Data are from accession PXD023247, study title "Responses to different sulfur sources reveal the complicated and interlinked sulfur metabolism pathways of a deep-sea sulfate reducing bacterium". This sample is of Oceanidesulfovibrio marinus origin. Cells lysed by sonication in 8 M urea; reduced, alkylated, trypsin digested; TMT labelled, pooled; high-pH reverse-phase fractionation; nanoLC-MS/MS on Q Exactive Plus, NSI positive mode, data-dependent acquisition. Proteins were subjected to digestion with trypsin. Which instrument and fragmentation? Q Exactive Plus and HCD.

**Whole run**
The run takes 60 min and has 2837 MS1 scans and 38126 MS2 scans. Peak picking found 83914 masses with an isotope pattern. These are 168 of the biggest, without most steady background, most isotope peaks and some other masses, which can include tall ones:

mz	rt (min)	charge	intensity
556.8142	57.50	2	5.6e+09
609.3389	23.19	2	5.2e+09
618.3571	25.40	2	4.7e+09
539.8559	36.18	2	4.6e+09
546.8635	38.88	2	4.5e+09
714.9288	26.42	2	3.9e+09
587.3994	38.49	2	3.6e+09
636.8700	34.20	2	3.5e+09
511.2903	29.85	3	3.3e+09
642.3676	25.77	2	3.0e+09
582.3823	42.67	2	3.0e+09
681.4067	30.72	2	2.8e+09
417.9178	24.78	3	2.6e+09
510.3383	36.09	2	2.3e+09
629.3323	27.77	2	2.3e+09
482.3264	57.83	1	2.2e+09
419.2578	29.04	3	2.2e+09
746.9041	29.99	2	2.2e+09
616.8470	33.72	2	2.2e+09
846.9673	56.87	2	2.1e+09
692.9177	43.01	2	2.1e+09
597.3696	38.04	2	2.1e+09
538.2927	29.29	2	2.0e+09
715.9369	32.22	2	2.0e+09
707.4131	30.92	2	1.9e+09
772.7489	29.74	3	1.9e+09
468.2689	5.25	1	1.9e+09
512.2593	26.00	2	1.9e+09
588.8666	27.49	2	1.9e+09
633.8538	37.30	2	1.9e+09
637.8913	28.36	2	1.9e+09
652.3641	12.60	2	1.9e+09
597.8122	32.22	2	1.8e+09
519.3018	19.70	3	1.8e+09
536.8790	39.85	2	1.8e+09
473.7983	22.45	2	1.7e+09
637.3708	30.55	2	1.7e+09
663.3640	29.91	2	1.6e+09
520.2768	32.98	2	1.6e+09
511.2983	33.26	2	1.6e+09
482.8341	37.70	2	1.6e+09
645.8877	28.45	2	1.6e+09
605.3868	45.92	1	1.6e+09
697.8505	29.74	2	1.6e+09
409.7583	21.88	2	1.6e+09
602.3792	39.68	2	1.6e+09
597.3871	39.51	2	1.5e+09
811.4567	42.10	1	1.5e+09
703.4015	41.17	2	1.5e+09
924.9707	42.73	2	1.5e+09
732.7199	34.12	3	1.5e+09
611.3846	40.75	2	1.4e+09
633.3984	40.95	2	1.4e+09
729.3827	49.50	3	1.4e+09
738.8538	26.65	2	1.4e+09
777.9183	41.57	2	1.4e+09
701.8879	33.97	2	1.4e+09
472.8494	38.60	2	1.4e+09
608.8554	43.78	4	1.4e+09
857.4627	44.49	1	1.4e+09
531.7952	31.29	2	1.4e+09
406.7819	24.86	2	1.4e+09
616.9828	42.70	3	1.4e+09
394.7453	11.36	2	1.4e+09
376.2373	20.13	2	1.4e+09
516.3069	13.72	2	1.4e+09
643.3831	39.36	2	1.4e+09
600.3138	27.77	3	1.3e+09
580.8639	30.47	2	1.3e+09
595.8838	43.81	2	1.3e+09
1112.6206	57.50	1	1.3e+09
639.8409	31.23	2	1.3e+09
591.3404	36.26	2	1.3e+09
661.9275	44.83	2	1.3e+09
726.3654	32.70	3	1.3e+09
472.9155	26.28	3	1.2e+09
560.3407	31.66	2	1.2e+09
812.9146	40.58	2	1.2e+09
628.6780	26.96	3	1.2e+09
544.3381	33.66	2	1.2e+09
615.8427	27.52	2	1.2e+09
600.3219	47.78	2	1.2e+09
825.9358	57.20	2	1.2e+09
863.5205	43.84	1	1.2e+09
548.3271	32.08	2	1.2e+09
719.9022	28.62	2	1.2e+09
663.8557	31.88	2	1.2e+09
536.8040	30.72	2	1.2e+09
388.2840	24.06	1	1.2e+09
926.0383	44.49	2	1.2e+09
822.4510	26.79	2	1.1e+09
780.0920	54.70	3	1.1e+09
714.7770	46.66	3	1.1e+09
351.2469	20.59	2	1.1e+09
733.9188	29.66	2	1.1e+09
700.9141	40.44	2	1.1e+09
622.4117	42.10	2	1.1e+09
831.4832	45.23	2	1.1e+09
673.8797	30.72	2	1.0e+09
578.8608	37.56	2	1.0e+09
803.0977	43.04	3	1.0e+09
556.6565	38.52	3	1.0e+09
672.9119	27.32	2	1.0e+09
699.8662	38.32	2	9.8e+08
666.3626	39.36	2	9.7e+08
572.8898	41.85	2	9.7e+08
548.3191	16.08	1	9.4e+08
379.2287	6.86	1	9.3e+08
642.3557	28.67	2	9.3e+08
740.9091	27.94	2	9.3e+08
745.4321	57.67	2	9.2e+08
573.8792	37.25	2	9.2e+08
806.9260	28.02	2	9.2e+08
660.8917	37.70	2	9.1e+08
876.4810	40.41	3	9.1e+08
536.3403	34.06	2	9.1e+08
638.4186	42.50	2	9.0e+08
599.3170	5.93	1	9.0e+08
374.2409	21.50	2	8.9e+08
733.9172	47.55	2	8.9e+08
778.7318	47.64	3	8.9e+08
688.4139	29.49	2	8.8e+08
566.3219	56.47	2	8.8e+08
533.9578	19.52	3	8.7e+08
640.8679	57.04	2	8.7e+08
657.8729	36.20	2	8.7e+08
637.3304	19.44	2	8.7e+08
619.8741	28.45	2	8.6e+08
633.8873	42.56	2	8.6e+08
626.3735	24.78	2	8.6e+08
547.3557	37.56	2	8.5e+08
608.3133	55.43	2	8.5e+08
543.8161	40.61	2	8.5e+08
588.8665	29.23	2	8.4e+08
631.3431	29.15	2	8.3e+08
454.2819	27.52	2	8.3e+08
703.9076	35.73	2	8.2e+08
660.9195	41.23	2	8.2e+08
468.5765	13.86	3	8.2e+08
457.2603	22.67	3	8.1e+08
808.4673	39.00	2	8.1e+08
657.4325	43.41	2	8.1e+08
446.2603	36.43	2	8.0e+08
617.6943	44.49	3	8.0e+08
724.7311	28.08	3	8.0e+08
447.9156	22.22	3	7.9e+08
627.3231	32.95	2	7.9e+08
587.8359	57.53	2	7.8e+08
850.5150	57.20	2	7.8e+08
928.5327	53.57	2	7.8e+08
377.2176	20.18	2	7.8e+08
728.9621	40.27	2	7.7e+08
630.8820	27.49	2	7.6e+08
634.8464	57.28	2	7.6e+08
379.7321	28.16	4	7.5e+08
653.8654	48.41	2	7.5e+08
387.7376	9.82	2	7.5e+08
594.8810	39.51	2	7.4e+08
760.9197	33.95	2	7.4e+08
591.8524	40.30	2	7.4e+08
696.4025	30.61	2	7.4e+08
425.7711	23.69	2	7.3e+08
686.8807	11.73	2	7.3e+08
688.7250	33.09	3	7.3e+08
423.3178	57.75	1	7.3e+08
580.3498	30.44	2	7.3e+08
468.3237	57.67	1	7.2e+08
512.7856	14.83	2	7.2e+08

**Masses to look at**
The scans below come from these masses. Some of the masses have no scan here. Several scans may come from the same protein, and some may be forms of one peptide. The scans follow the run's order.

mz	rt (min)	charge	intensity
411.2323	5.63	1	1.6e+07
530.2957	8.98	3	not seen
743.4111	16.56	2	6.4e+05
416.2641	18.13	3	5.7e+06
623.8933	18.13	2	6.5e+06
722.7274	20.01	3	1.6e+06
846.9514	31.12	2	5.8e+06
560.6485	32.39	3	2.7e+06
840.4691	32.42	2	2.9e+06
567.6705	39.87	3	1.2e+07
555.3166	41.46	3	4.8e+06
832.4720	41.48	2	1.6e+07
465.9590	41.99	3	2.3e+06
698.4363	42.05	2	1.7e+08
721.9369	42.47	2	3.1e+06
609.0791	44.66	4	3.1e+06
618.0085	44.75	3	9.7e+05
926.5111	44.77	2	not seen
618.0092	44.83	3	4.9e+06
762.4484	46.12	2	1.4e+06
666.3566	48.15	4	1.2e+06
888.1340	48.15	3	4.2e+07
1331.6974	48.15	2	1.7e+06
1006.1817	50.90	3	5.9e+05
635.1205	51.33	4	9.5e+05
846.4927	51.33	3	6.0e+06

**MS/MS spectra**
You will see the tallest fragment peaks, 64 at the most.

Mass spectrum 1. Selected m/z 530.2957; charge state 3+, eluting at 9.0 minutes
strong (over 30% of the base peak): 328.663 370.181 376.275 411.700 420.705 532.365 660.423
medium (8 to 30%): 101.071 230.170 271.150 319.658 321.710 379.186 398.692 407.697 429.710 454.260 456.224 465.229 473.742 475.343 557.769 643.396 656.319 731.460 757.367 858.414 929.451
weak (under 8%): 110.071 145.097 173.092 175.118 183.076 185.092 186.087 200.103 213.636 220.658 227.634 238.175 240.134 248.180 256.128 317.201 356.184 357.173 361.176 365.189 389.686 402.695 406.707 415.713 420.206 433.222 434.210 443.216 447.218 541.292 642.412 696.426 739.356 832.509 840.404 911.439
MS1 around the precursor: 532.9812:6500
Peak assignments: 376.275 = y1+ +K(tmt), 475.343 = y2+ +V, 238.175 = y2++, 532.365 = y3+ +G, 660.423 = y4+ +Q, 731.460 = y5+ +A, 832.509 = y6+ +T, 317.201 = b1+ +(tmt)-S, 454.260 = b2+ +H, 227.634 = b2++, 541.292 = b3+ +S, 271.150 = b3++, 656.319 = b4+ +D, 328.663 = b4++, 757.367 = b5+ +T, 379.186 = b5++, 858.414 = b6+ +T, 429.710 = b6++, 929.451 = b7+ +A, 465.229 = b7++, 557.769 = b9++ +QG, 642.412 = y4-H2O+, 643.396 = y4-NH3+, 319.658 = b4-H2O++, 739.356 = b5-H2O+, 370.181 = b5-H2O++, 840.404 = b6-H2O+, 420.705 = b6-H2O++, 911.439 = b7-H2O+, 456.224 = b7-H2O++, 145.097 = TA-CO internal, 173.092 = TA internal, 186.087 = QG internal, 200.103 = AQ internal, 101.071 = imm Q, 110.071 = imm H, 230.170 = tag ion
Putative peptide: (tmt)-SHSDTTAQGVK(tmt)
P(correct): 0.99
Source protein: Probable membrane transporter protein (DQK91_21235, A0A6P1ZBU5)

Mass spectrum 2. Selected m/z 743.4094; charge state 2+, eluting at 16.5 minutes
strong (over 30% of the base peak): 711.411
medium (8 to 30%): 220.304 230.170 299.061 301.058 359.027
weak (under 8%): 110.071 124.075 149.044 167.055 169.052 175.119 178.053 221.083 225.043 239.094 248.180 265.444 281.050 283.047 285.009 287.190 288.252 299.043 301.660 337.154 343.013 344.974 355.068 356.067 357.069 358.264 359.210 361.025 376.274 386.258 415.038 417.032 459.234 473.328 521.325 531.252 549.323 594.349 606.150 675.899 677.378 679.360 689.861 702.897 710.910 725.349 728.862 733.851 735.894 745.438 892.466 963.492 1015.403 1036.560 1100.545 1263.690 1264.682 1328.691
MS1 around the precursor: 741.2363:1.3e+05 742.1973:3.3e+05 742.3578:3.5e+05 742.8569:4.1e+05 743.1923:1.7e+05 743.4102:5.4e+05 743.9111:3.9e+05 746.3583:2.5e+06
Peak assignments: 376.274 = y1+ +K(tmt), 594.349 = y3+ +AM(ox), 1100.545 = y7+, 287.190 = b1+ +(tmt)-G, 386.258 = b2+ +V, 549.323 = b3+ +Y, 677.378 = b4+ +Q, 892.466 = b6+ +SQ, 963.492 = b7+ +A, 745.438 = y5-CH4SO+, 1036.560 = y7-CH4SO+, 358.264 = a2+, 521.325 = a3+, 711.411 = precursor-CH4SO++, 230.170 = tag ion
Putative peptide: (tmt)-GVYQSQAM(ox)K(tmt)
P(correct): 0.80
Not ruled out: none of these - 0.20
Source protein: Uncharacterized protein (E8L03_18210, A0ABX6NL32), if the peptide is right

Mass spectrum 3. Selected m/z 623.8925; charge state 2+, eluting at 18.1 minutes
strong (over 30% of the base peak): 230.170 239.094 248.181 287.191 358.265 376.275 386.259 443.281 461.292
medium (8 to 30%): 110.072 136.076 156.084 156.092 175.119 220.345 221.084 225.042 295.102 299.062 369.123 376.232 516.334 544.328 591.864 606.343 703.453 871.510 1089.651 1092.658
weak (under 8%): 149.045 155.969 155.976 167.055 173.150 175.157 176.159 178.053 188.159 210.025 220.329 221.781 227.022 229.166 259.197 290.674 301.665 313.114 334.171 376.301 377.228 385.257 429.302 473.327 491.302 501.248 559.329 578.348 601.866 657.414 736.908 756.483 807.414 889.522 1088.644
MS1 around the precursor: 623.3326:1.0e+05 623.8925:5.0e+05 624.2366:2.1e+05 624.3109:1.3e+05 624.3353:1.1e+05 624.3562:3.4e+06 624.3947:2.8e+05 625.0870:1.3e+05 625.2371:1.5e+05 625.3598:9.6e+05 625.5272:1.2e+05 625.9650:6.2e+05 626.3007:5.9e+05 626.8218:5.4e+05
Peak assignments: 376.275 = y1+ +K(tmt), 491.302 = y2+ +D, 703.453 = y4+ +LV, 889.522 = y6+ +AD, 429.302 = b2+ +K(tmt)A, 544.328 = b3+ +D, 657.414 = b4+ +L, 756.483 = b5+ +V, 871.510 = b6+ +D, 358.265 = y1-H2O+, 516.334 = a3+, 230.170 = tag ion
Putative peptide: K(tmt)ADLVDK(tmt)
P(correct): 0.60
Not ruled out: (tmt)-KADLVDK(tmt) - 0.20; none of these - 0.20
Source protein: Uncharacterized protein (E8L03_18210, A0ABX6NL32), if the peptide is right

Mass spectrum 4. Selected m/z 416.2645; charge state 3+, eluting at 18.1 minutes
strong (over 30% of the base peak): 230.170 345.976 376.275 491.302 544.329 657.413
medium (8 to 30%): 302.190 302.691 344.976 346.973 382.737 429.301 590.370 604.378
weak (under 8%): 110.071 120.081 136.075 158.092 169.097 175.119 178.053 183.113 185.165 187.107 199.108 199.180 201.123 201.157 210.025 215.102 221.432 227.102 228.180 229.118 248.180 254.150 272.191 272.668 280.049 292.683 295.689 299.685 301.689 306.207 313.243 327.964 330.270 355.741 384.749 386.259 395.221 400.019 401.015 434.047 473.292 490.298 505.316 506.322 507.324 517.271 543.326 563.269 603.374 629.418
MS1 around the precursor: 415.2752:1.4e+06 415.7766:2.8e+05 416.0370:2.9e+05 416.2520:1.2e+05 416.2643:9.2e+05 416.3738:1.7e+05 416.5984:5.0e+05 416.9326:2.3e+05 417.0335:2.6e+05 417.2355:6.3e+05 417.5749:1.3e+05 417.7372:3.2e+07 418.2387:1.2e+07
Peak assignments: 376.275 = y1+ +K(tmt), 491.302 = y2+ +D, 590.370 = y3+ +V, 295.689 = y3++, 429.301 = b2+ +K(tmt)A, 544.329 = b3+ +D, 272.668 = b3++, 657.413 = b4+ +L, 473.292 = y2-H2O+, 330.270 = a1+, 629.418 = a4+, 187.107 = VD-CO internal, 201.123 = DL-CO internal, 215.102 = VD internal, 229.118 = DL internal, 230.170 = tag ion
Putative peptide: K(tmt)ADLVDK(tmt)
P(correct): 0.45
Not ruled out: none of these - 0.55
Source protein: Uncharacterized protein (E8L03_18210, A0ABX6NL32), if the peptide is right

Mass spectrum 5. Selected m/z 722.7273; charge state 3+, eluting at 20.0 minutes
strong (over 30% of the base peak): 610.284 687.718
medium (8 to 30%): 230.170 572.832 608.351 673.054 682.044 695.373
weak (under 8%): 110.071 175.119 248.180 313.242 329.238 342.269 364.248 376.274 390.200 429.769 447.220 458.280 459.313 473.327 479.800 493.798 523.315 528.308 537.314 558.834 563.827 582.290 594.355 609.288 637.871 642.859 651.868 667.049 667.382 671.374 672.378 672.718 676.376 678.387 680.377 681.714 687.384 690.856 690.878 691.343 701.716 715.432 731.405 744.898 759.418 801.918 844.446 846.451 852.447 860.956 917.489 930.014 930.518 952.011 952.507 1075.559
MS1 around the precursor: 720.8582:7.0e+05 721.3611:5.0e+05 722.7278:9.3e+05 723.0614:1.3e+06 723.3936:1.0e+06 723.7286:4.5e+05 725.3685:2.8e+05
Peak assignments: -
Putative peptide: unidentified

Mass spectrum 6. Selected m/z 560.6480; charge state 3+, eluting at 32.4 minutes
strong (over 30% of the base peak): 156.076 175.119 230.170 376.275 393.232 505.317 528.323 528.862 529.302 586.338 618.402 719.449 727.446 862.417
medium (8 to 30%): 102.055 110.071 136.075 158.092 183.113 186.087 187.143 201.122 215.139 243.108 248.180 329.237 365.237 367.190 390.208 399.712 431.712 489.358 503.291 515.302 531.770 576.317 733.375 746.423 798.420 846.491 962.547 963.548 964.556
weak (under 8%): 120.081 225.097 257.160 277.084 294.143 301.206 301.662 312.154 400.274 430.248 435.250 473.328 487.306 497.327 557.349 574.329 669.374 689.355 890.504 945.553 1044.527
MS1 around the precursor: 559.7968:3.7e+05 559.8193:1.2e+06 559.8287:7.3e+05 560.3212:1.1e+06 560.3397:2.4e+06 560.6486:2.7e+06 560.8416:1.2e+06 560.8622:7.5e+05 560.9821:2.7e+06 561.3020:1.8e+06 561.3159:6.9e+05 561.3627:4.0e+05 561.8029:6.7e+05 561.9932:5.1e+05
Peak assignments: 376.275 = y1+ +K(tmt), 505.317 = y2+ +E, 618.402 = y3+ +L, 719.449 = y4+ +T, 301.206 = b1+ +(tmt)-A, 400.274 = b2+ +V, 515.302 = b3+ +D, 586.338 = b4+ +A, 733.375 = b5+ +M(ox), 862.417 = b6+ +E, 669.374 = b5-CH4SO+, 798.420 = b6-CH4SO+, 1044.527 = b8-H2O+, 487.306 = a3+, 102.055 = imm E, 230.170 = tag ion
Putative peptide: (tmt)-AVDAM(ox)EVTLEK(tmt)
P(correct): 0.99
Source protein: Class I SAM-dependent methyltransferase (E8L03_01975, A0ABX6NB04)

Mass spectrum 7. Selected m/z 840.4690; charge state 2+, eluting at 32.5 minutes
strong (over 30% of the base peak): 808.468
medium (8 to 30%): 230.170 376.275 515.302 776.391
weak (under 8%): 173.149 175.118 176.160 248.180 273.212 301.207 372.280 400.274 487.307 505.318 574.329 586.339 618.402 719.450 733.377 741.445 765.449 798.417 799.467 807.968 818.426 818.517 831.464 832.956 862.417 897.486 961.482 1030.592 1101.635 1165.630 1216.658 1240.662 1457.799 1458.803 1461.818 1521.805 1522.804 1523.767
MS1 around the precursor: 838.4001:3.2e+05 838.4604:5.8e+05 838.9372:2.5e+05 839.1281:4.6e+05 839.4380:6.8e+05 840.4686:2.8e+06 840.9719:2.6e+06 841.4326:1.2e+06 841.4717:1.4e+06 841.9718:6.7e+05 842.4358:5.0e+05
Same neutral mass as scan 6, in a different charge state and at about the same time. The peaks in common include that scan's b3+, b4+, b5+, b6+, y1+, y2+, y3+ and y4+.
Peak assignments: 376.275 = y1+ +K(tmt), 505.318 = y2+ +E, 618.402 = y3+ +L, 719.450 = y4+ +T, 818.517 = y5+ +V, 1165.630 = y8+ +AM(ox)E, 301.207 = b1+ +(tmt)-A, 400.274 = b2+ +V, 515.302 = b3+ +D, 586.339 = b4+ +A, 733.377 = b5+ +M(ox), 862.417 = b6+ +E, 961.482 = b7+ +V, 1030.592 = y7-CH4SO+, 1101.635 = y8-CH4SO+, 1216.658 = y9-CH4SO+, 798.417 = b6-CH4SO+, 897.486 = b7-CH4SO+, 1240.662 = b10-CH4SO+, 273.212 = a1+, 372.280 = a2+, 487.307 = a3+, 808.468 = precursor-CH4SO++, 831.464 = precursor-H2O++, 230.170 = tag ion
Putative peptide: (tmt)-AVDAM(ox)EVTLEK(tmt)
P(correct): 0.99
Source protein: Class I SAM-dependent methyltransferase (E8L03_01975, A0ABX6NB04)

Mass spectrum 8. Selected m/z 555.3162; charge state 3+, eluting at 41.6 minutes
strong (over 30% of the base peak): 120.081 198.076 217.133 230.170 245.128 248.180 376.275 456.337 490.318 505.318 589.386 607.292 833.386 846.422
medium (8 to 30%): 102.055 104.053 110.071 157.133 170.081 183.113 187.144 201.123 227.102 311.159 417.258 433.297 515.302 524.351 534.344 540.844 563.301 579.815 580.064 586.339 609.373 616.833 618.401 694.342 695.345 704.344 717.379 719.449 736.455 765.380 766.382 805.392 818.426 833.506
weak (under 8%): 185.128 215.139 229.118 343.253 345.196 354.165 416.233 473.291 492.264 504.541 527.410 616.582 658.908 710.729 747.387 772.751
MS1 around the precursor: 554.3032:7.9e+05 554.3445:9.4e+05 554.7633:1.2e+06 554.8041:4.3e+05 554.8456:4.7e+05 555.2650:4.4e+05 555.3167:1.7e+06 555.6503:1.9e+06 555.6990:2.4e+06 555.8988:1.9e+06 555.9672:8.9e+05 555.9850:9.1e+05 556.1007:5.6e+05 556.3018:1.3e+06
Relative to scan 6, the neutral mass is about 16.00 Da lighter. The peaks in common include scan 6's b3+, b4+, y1+, y2+, y3+ and y4+. Shifted by that mass: that scan's b5+ to 717.379, b6+ to 846.422.
Peak assignments: 376.275 = y1+ +K(tmt), 505.318 = y2+ +E, 618.401 = y3+ +L, 719.449 = y4+ +T, 515.302 = b3+ +(tmt)-AVD, 586.339 = b4+ +A, 717.379 = b5+ +M, 846.422 = b6+ +E, 818.426 = a6+, 102.055 = imm E, 104.053 = imm M, 230.170 = tag ion
Putative peptide: (tmt)-AVDAMEVTLEK(tmt)
P(correct): 0.99
Source protein: Class I SAM-dependent methyltransferase (E8L03_01975, A0ABX6NB04)

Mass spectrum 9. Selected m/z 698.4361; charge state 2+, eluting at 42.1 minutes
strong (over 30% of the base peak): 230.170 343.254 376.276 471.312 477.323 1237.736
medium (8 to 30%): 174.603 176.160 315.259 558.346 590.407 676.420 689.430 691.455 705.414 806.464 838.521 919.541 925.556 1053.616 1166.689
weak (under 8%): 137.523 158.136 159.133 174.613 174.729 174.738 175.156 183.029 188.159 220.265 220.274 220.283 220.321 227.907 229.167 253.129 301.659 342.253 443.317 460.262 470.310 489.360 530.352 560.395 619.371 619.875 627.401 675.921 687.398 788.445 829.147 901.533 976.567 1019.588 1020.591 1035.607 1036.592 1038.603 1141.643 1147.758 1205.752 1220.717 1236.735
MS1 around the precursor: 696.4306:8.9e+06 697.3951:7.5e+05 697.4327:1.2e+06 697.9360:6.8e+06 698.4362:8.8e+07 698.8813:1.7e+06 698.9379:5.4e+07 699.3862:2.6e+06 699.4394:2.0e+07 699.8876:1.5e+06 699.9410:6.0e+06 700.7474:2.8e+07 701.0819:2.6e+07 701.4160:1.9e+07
Peak assignments: 376.276 = y1+ +K(tmt), 477.323 = y2+ +T, 590.407 = y3+ +L, 691.455 = y4+ +T, 838.521 = y5+ +F, 925.556 = y6+ +S, 1053.616 = y7+ +Q, 343.254 = b1+ +(tmt)-L, 471.312 = b2+ +Q, 558.346 = b3+ +S, 705.414 = b4+ +F, 806.464 = b5+ +T, 919.541 = b6+ +L, 1020.591 = b7+ +T, 1035.607 = y7-H2O+, 1036.592 = y7-NH3+, 687.398 = b4-H2O+, 788.445 = b5-H2O+, 901.533 = b6-H2O+, 315.259 = a1+, 443.317 = a2+, 530.352 = a3+, 689.430 = precursor-H2O++, 230.170 = tag ion
Putative peptide: (tmt)-LQSFTLTK(tmt)
P(correct): 0.99
Source protein: Probable membrane transporter protein (DQK91_21235, A0A6P1ZBU5)

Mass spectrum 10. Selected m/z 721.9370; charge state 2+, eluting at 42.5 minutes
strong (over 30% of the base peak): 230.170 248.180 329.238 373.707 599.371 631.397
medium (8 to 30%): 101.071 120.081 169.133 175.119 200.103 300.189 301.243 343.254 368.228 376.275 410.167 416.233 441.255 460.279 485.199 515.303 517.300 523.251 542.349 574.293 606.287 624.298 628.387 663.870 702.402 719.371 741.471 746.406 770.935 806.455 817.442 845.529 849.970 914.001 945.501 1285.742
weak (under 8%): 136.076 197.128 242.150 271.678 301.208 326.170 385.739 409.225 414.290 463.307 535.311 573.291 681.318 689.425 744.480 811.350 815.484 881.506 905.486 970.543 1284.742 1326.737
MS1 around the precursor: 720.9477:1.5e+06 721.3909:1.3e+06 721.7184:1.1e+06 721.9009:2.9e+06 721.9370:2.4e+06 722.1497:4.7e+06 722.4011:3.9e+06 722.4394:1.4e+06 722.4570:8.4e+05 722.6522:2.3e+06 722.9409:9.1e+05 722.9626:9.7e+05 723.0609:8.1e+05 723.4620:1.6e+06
Peak assignments: 376.275 = y1+ +K(tmt), 702.402 = y3+ +YY, 815.484 = y4+ +I, 301.208 = b1+ +(tmt)-A, 416.233 = b2+ +D, 515.303 = b3+ +V, 628.387 = b4+ +I, 741.471 = b5+ +I, 136.076 = imm Y, 230.170 = tag ion
Putative peptide: (tmt)-ADVIIYYK(tmt)
P(correct): 0.90
Source protein: ATP-dependent DNA ligase (DQK91_17135, A0A6P1ZCJ7)

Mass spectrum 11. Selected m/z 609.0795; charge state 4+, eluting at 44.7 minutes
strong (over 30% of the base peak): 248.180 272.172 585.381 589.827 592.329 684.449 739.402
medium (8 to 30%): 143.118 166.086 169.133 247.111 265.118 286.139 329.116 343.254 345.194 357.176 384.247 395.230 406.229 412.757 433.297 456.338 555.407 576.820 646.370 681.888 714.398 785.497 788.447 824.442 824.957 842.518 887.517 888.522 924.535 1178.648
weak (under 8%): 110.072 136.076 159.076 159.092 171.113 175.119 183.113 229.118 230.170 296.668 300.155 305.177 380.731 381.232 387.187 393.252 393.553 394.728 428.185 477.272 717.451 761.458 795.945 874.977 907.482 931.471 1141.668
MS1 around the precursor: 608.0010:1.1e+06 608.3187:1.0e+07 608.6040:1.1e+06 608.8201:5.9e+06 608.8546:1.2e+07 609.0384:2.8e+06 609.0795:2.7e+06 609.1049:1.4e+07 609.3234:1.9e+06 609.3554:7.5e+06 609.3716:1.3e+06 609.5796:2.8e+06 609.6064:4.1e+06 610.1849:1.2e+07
Peak assignments: 175.119 = y1+ +R, 305.177 = y5++, 343.254 = b1+ +(tmt)-I, 456.338 = b2+ +I, 555.407 = b3+ +V, 110.072 = imm H, 136.076 = imm Y, 159.092 = imm W, 230.170 = tag ion
Putative peptide: (tmt)-IIVPYDLSHGAWQDPTHVR
P(correct): 0.90
Source protein: Class I SAM-dependent methyltransferase (E8L03_01975, A0ABX6NB04)

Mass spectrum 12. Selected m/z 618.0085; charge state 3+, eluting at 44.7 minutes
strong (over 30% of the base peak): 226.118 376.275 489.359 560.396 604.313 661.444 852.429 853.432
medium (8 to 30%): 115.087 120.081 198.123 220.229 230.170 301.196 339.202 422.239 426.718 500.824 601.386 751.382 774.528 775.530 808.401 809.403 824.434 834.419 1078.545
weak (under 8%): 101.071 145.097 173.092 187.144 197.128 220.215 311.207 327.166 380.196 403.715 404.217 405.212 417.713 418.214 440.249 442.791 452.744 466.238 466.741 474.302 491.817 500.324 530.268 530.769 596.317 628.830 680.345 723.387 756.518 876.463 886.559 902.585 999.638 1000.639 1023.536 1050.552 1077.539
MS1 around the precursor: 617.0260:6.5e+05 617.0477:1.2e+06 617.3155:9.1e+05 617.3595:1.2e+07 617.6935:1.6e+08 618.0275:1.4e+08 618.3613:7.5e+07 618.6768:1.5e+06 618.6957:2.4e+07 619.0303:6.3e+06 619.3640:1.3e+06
Peak assignments: 376.275 = y1+ +K(tmt), 601.386 = y3+ +PQ, 301.196 = y3++, 680.345 = b4+, 876.463 = b6+ +PV, 1023.536 = b7+ +F, 101.071 = imm Q, 120.081 = imm F, 230.170 = tag ion
Putative peptide: (tmt)-EGYTPVFPMPQK(tmt)
P(correct): 0.90
Source protein: ABC transporter substrate-binding protein (E8L03_12700, A0ABX6NI48)
Further peaks fit a co-eluting peptide: (tmt)-GTTDFTPQLTALK(tmt), charge 3, m/z 617.69; its peaks: 489.359 = y2+, 560.396 = y3+, 604.313 = b4+, 661.444 = y4+, 751.382 = b5+, 774.528 = y5+, 852.429 = b6+, 902.585 = y6+, 999.638 = y7+, 1077.539 = b8+

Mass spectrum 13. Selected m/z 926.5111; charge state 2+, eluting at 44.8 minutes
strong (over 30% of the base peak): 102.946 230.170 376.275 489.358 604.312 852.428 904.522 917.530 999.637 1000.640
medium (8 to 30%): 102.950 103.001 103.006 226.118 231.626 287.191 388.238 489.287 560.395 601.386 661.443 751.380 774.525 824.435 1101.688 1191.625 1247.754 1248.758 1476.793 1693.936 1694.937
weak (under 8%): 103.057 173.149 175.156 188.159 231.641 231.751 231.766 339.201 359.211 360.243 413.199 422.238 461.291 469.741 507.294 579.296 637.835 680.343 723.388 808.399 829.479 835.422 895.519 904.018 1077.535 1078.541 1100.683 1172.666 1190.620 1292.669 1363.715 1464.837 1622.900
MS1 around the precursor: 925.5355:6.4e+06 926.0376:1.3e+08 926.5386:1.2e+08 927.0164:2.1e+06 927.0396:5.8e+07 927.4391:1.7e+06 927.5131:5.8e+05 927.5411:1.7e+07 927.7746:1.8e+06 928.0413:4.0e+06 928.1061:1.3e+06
Same neutral mass as scan 12, in a different charge state and at about the same time. Recurring here: that scan's b4+, y1+ and y3+.
Peak assignments: 376.275 = y1+ +K(tmt), 601.386 = y3+ +PQ, 829.479 = y5+ +PM, 1172.666 = y8+ +PVF, 359.211 = b1+ +(tmt)-E, 579.296 = b3+ +GY, 680.343 = b4+ +T, 388.238 = a2+, 230.170 = tag ion
Putative peptide: (tmt)-EGYTPVFPMPQK(tmt)
P(correct): 0.90
Source protein: ABC transporter substrate-binding protein (E8L03_12700, A0ABX6NI48)
Further peaks fit a co-eluting peptide: (tmt)-GTTDFTPQLTALK(tmt), charge 2, m/z 926.04; its peaks: 489.287 = b3+, 489.358 = y2+, 560.395 = y3+, 604.312 = b4+, 661.443 = y4+, 751.380 = b5+, 774.525 = y5+, 852.428 = b6+, 999.637 = y7+, 1077.535 = b8+, 1100.683 = y8+, 1190.620 = b9+, 1247.754 = y9+

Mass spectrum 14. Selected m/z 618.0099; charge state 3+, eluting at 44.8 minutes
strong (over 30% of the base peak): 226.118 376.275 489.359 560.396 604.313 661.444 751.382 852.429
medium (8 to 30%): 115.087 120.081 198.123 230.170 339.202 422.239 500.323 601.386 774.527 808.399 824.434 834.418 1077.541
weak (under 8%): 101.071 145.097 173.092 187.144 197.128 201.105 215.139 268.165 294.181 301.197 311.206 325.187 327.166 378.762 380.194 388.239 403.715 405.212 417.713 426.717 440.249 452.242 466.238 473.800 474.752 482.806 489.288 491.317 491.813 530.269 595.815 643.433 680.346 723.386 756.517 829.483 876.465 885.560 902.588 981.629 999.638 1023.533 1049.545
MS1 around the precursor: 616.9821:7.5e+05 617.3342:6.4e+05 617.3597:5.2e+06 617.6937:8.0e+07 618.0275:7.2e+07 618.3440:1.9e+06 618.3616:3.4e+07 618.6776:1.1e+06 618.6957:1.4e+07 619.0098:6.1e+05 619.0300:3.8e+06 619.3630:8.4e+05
Same neutral mass as scan 13, at another charge and at about the same time. Recurring here: that scan's b4+, y1+, y3+ and y5+.
Peak assignments: 376.275 = y1+ +K(tmt), 601.386 = y3+ +PQ, 301.197 = y3++, 829.483 = y5+ +PM, 680.346 = b4+, 876.465 = b6+ +PV, 1023.533 = b7+ +F, 388.239 = a2+, 101.071 = imm Q, 120.081 = imm F, 230.170 = tag ion
Putative peptide: (tmt)-EGYTPVFPMPQK(tmt)
P(correct): 0.90
Source protein: ABC transporter substrate-binding protein (E8L03_12700, A0ABX6NI48)
Further peaks fit a co-eluting peptide: (tmt)-GTTDFTPQLTALK(tmt), charge 3, m/z 617.69; its peaks: 489.288 = b3+, 489.359 = y2+, 560.396 = y3+, 604.313 = b4+, 661.444 = y4+, 751.382 = b5+, 774.527 = y5+, 852.429 = b6+, 902.588 = y6+, 999.638 = y7+, 1077.541 = b8+

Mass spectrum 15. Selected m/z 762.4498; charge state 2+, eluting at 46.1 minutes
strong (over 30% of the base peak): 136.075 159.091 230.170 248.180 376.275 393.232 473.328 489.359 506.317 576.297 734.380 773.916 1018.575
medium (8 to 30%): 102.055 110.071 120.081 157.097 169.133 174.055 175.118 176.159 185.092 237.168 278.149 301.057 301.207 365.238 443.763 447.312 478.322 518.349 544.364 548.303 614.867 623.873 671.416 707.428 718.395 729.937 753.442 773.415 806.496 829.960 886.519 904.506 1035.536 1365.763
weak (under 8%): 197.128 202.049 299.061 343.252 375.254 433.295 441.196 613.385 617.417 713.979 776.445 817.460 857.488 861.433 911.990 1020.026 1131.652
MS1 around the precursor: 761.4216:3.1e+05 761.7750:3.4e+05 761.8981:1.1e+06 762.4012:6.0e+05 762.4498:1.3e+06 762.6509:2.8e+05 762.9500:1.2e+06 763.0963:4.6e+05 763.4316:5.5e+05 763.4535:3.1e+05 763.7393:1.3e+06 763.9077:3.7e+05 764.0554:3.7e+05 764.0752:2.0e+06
Peak assignments: 376.275 = y1+ +K(tmt), 489.359 = y2+ +L, 707.428 = y3+ +W(diox), 806.496 = y4+ +V, 1018.575 = y6+ +PD, 1131.652 = y7+ +I, 393.232 = b1+ +(tmt)-Y, 506.317 = b2+ +I, 718.395 = b4+ +PD, 817.460 = b5+ +V, 1035.536 = b6+ +W(diox), 365.238 = a1+, 478.322 = a2+, 753.442 = precursor-H2O++, 136.075 = imm Y, 159.091 = imm W, 230.170 = tag ion
Putative peptide: (tmt)-YIPDVW(diox)LK(tmt)
P(correct): 0.90
Source protein: Probable membrane transporter protein (DQK91_21235, A0A6P1ZBU5)

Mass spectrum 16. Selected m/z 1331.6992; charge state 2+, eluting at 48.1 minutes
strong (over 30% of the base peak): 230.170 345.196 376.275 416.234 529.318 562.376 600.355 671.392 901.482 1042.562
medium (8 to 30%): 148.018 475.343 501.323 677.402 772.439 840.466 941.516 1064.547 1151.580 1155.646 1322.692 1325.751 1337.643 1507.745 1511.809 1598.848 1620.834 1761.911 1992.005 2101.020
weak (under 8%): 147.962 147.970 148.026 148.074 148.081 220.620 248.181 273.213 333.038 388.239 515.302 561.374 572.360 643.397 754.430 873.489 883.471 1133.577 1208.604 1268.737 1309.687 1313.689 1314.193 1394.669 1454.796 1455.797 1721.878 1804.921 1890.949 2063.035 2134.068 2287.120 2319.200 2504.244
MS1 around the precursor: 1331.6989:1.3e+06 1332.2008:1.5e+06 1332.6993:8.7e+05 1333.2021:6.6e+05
Peak assignments: 376.275 = y1+ +K(tmt), 475.343 = y2+ +V, 562.376 = y3+ +S, 677.402 = y4+ +D, 840.466 = y5+ +Y, 941.516 = y6+ +T, 1042.562 = y7+ +T, 1155.646 = y8+ +I, 1268.737 = y9+ +L, 1325.751 = y10+ +G, 1454.796 = y11+ +E, 1511.809 = y12+ +G, 1598.848 = y13+ +S, 1761.911 = y14+ +Y, 1890.949 = y15+ +E, 1992.005 = y16+ +T, 2063.035 = y17+ +A, 2134.068 = y18+ +A, 345.196 = b1+ +(tmt)-D, 416.234 = b2+ +A, 529.318 = b3+ +L, 600.355 = b4+ +A, 671.392 = b5+ +A, 772.439 = b6+ +T, 901.482 = b7+ +E, 1064.547 = b8+ +Y, 1151.580 = b9+ +S, 1208.604 = b10+ +G, 1337.643 = b11+ +E, 1394.669 = b12+ +G, 1507.745 = b13+ +L, 1620.834 = b14+ +I, 1721.878 = b15+ +T, 2101.020 = b18+ +TYD, 2287.120 = b20+ +SV, 754.430 = b6-H2O+, 883.471 = b7-H2O+, 1133.577 = b9-H2O+, 1804.921 = b16-H2O+, 388.239 = a2+, 501.323 = a3+, 572.360 = a4+, 643.397 = a5+, 873.489 = a7+, 1322.692 = precursor-H2O++, 230.170 = tag ion, 1455.797 = y11+ isotope
Putative peptide: (tmt)-DALAATEYSGEGLITTYDSVK(tmt)
P(correct): 0.99
Source protein: ABC transporter substrate-binding protein (E8L03_12700, A0ABX6NI48)

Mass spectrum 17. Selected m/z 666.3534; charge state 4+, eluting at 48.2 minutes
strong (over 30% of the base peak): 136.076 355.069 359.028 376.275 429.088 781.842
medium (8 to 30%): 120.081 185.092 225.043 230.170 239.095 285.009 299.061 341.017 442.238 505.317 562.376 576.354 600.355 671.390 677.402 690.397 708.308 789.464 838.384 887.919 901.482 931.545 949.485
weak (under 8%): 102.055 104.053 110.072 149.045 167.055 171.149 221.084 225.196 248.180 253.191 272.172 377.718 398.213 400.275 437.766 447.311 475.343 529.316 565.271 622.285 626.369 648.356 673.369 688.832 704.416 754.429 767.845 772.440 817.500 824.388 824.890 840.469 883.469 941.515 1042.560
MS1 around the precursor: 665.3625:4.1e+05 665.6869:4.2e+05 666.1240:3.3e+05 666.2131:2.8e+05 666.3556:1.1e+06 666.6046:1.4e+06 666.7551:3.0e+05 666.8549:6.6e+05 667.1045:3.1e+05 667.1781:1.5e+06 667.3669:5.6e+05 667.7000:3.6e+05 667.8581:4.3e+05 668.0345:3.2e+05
Same neutral mass as scan 16, at another charge and at about the same time. Shared peaks include that scan's b7+, y1+, y2+, y3+, y4+, y5+, y6+ and y7+.
Peak assignments: 376.275 = y1+ +K(tmt), 475.343 = y2+ +V, 562.376 = y3+ +S, 677.402 = y4+ +D, 840.469 = y5+ +Y, 941.515 = y6+ +T, 1042.560 = y7+ +T, 529.316 = b3+ +(tmt)-DAL, 600.355 = b4+ +A, 671.390 = b5+ +A, 772.440 = b6+ +T, 901.482 = b7+ +E, 754.429 = b6-H2O+, 883.469 = b7-H2O+, 102.055 = imm E, 136.076 = imm Y, 230.170 = tag ion
Putative peptide: (tmt)-DALAATEYSGEGLITTYDSVK(tmt)
P(correct): 0.99
Source protein: ABC transporter substrate-binding protein (E8L03_12700, A0ABX6NI48)

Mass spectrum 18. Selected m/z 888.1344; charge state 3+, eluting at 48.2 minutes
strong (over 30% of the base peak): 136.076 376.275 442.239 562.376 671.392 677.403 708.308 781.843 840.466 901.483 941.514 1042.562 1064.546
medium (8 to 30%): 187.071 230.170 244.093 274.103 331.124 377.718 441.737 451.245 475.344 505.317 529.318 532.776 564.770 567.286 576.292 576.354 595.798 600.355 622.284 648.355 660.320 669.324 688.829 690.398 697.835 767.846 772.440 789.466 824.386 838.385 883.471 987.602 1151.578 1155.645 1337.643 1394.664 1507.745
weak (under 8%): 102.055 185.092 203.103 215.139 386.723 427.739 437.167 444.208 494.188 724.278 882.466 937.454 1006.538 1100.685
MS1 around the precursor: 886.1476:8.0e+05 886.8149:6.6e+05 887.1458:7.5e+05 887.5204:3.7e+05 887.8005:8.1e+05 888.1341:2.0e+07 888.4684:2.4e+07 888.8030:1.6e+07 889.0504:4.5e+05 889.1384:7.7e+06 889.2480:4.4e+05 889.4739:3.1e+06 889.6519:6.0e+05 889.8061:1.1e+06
Same neutral mass as scan 16, at another charge and at about the same time. Recurring here: scan 16's y1+, y2+, y3+, y4+, y5+, y6+, y7+ and y8+.
Peak assignments: 376.275 = y1+ +K(tmt), 475.344 = y2+ +V, 562.376 = y3+ +S, 677.403 = y4+ +D, 840.466 = y5+ +Y, 941.514 = y6+ +T, 1042.562 = y7+ +T, 1155.645 = y8+ +I, 529.318 = b3+ +(tmt)-DAL, 600.355 = b4+ +A, 671.392 = b5+ +A, 772.440 = b6+ +T, 901.483 = b7+ +E, 1064.546 = b8+ +Y, 1151.578 = b9+ +S, 1337.643 = b11+ +GE, 1394.664 = b12+ +G, 1507.745 = b13+ +L, 883.471 = b7-H2O+, 882.466 = precursor-NH3+++, 185.092 = TT-H2O internal, 187.071 = GE internal, 203.103 = TT internal, 215.139 = IT internal, 244.093 = GEG internal, 274.103 = SGE internal, 331.124 = SGEG internal, 437.167 = EYSG internal, 102.055 = imm E, 136.076 = imm Y, 230.170 = tag ion
Putative peptide: (tmt)-DALAATEYSGEGLITTYDSVK(tmt)
P(correct): 0.99
Source protein: ABC transporter substrate-binding protein (E8L03_12700, A0ABX6NI48)

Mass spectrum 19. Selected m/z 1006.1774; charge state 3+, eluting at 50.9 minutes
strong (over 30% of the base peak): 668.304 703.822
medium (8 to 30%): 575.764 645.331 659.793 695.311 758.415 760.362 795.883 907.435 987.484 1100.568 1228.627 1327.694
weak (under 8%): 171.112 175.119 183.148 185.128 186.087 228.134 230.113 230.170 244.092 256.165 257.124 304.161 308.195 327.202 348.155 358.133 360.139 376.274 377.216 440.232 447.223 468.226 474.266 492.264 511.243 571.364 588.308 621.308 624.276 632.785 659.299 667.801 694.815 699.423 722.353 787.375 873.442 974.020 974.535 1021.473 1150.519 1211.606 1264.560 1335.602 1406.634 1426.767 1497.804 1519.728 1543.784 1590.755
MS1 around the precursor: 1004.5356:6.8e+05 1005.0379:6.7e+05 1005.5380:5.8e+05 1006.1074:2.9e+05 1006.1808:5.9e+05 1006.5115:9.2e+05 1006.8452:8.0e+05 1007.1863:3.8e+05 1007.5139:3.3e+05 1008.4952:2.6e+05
Peak assignments: 175.119 = y1+ +R, 304.161 = y2+ +E, 474.266 = y4+ +GL, 588.308 = y5+ +N, 645.331 = y6+ +G, 758.415 = y7+ +I, 873.442 = y8+ +D, 987.484 = y9+ +N, 1100.568 = y10+ +I, 1228.627 = y11+ +Q, 1327.694 = y12+ +V, 1426.767 = y13+ +V, 1497.804 = y14+ +A, 492.264 = b2+ +(tmt)-FD, 621.308 = b3+ +E, 722.353 = b4+ +T, 907.435 = b6+ +GQ, 1021.473 = b7+ +N, 1150.519 = b8+ +E, 1264.560 = b9+ +N, 1335.602 = b10+ +A, 1406.634 = b11+ +A, 1519.728 = b12+ +L, 1590.755 = b13+ +A, 1211.606 = y11-NH3+, 256.165 = AAL internal, 257.124 = NAA internal, 327.202 = VVQ internal, 358.133 = NEN internal, 230.170 = tag ion
Putative peptide: (tmt)-FDETGQNENAALAVVQINDIGNGLER
P(correct): 0.99
Source protein: ABC transporter substrate-binding protein (E8L03_12700, A0ABX6NI48)

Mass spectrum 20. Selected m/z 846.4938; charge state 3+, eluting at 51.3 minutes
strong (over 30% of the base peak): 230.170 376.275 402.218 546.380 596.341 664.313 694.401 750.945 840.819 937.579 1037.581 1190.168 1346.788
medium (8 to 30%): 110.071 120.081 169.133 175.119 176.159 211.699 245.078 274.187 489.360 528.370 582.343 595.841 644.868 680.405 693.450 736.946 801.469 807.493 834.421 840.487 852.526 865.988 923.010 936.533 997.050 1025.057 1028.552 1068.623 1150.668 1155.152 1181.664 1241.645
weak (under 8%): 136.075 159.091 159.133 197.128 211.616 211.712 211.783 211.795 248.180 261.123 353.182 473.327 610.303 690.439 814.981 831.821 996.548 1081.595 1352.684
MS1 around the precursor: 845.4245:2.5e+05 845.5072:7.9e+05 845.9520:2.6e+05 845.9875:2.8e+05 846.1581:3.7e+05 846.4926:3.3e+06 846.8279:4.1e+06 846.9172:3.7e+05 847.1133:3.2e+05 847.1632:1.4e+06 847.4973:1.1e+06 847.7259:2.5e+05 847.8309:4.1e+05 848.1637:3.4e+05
Peak assignments: 376.275 = y1+ +K(tmt), 489.360 = y2+ +L, 546.380 = y3+ +G, 693.450 = y4+ +F, 807.493 = y5+ +N, 936.533 = y6+ +E, 1037.581 = y7+ +T, 1150.668 = y8+ +I, 1346.788 = y10+ +PV, 852.526 = y11++ +K(tmt), 937.579 = y13++ +GI, 1068.623 = y15++ +FD, 402.218 = b2+ +(tmt)-GD, 664.313 = b4+ +FD, 834.421 = b6+ +GI, 596.341 = b7++ +K(tmt), 644.868 = b8++ +P, 694.401 = b9++ +V, 750.945 = b10++ +I, 801.469 = b11++ +T, 865.988 = b12++ +E, 923.010 = b13++ +N, 996.548 = b14++ +F, 1025.057 = b15++ +G, 1081.595 = b16++ +L, 528.370 = y3-H2O+, 840.487 = precursor-H2O+++, 840.819 = precursor-NH3+++, 169.133 = PV-CO internal, 197.128 = PV internal, 120.081 = imm F, 230.170 = tag ion, 997.050 = b14++ isotope
Putative peptide: (tmt)-GDFDGIK(tmt)PVITENFGLK(tmt)
P(correct): 0.99
Source protein: Alkaline phosphatase (E8L03_06100, A0ABX6ND43)

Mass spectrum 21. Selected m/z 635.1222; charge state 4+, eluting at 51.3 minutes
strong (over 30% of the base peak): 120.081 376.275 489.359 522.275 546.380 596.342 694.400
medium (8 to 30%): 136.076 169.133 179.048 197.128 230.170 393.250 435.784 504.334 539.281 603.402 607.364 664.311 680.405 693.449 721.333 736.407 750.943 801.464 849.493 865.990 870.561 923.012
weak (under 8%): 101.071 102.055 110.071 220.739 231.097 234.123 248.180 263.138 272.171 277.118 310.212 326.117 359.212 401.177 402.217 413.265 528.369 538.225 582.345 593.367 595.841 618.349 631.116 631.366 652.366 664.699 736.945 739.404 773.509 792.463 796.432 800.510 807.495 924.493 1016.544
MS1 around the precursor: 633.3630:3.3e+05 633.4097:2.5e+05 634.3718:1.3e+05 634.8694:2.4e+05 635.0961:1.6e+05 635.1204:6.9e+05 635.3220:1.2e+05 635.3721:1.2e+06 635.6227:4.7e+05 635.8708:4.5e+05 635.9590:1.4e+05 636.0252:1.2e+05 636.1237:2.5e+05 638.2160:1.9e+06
The same neutral mass as scan 20, in a different charge state and at about the same time. Recurring here: that scan's b11++, b12++, b13++, y1+, y2+, y3+, y4+ and y5+.
Peak assignments: 376.275 = y1+ +K(tmt), 489.359 = y2+ +L, 546.380 = y3+ +G, 693.449 = y4+ +F, 807.495 = y5+ +N, 402.217 = b2+ +(tmt)-GD, 664.311 = b4+ +FD, 721.333 = b5+ +G, 596.342 = b7++ +IK(tmt), 694.400 = b9++ +PV, 750.943 = b10++ +I, 801.464 = b11++ +T, 865.990 = b12++ +E, 923.012 = b13++ +N, 528.369 = y3-H2O+, 792.463 = b11-H2O++, 1016.544 = b15-NH3++, 169.133 = PV-CO internal, 197.128 = PV internal, 231.097 = TE internal, 310.212 = PVI internal, 102.055 = imm E, 120.081 = imm F, 230.170 = tag ion
Putative peptide: (tmt)-GDFDGIK(tmt)PVITENFGLK(tmt)
P(correct): 0.99
Source protein: Alkaline phosphatase (E8L03_06100, A0ABX6ND43)

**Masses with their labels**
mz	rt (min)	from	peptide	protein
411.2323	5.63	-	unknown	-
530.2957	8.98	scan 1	(tmt)-SHSDTTAQGVK(tmt)	Probable membrane transporter protein (A0A6P1ZBU5)
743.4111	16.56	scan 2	(tmt)-GVYQSQAM(ox)K(tmt) (uncertain)	Uncharacterized protein (A0ABX6NL32), if the peptide is right
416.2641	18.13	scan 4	K(tmt)ADLVDK(tmt) (only a guess)	Uncharacterized protein (A0ABX6NL32), if the peptide is right
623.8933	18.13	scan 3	K(tmt)ADLVDK(tmt) (uncertain)	Uncharacterized protein (A0ABX6NL32), if the peptide is right
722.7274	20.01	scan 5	unknown	-
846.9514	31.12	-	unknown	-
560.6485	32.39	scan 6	(tmt)-AVDAM(ox)EVTLEK(tmt)	Class I SAM-dependent methyltransferase (A0ABX6NB04)
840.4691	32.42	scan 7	(tmt)-AVDAM(ox)EVTLEK(tmt)	Class I SAM-dependent methyltransferase (A0ABX6NB04)
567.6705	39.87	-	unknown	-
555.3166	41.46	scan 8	(tmt)-AVDAMEVTLEK(tmt)	Class I SAM-dependent methyltransferase (A0ABX6NB04)
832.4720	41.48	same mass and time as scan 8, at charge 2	(tmt)-AVDAMEVTLEK(tmt)	Class I SAM-dependent methyltransferase (A0ABX6NB04)
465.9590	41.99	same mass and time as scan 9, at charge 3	(tmt)-LQSFTLTK(tmt)	Probable membrane transporter protein (A0A6P1ZBU5)
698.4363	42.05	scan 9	(tmt)-LQSFTLTK(tmt)	Probable membrane transporter protein (A0A6P1ZBU5)
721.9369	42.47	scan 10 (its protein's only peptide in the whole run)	(tmt)-ADVIIYYK(tmt)	ATP-dependent DNA ligase (A0A6P1ZCJ7) (rests on one peptide)
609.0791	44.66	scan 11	(tmt)-IIVPYDLSHGAWQDPTHVR	Class I SAM-dependent methyltransferase (A0ABX6NB04)
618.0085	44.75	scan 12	(tmt)-EGYTPVFPMPQK(tmt)	ABC transporter substrate-binding protein (A0ABX6NI48)
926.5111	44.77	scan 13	(tmt)-EGYTPVFPMPQK(tmt)	ABC transporter substrate-binding protein (A0ABX6NI48)
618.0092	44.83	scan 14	(tmt)-EGYTPVFPMPQK(tmt)	ABC transporter substrate-binding protein (A0ABX6NI48)
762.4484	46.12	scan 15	(tmt)-YIPDVW(diox)LK(tmt)	Probable membrane transporter protein (A0A6P1ZBU5)
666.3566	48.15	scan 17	(tmt)-DALAATEYSGEGLITTYDSVK(tmt)	ABC transporter substrate-binding protein (A0ABX6NI48)
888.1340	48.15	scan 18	(tmt)-DALAATEYSGEGLITTYDSVK(tmt)	ABC transporter substrate-binding protein (A0ABX6NI48)
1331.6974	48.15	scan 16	(tmt)-DALAATEYSGEGLITTYDSVK(tmt)	ABC transporter substrate-binding protein (A0ABX6NI48)
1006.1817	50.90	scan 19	(tmt)-FDETGQNENAALAVVQINDIGNGLER	ABC transporter substrate-binding protein (A0ABX6NI48)
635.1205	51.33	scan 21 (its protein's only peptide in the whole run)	(tmt)-GDFDGIK(tmt)PVITENFGLK(tmt)	Alkaline phosphatase (A0ABX6ND43) (rests on one peptide)
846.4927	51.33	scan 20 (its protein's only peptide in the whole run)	(tmt)-GDFDGIK(tmt)PVITENFGLK(tmt)	Alkaline phosphatase (A0ABX6ND43) (rests on one peptide)

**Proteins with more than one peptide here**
- Scans 1, 9 and 15: 3 peptides of Probable membrane transporter protein (DQK91_21235, A0A6P1ZBU5). These scans cover residues 242-260 and 366-373 of its 401 residues.
- Scans 6, 7, 8 and 11: 2 peptides of Class I SAM-dependent methyltransferase (E8L03_01975, A0ABX6NB04). These scans cover residues 141-159 and 215-225 of its 260 residues.
- Scans 12, 13, 14, 16, 17, 18 and 19: 3 peptides of ABC transporter substrate-binding protein (E8L03_12700, A0ABX6NI48). These scans cover residues 343-389 and 400-411 of its 411 residues.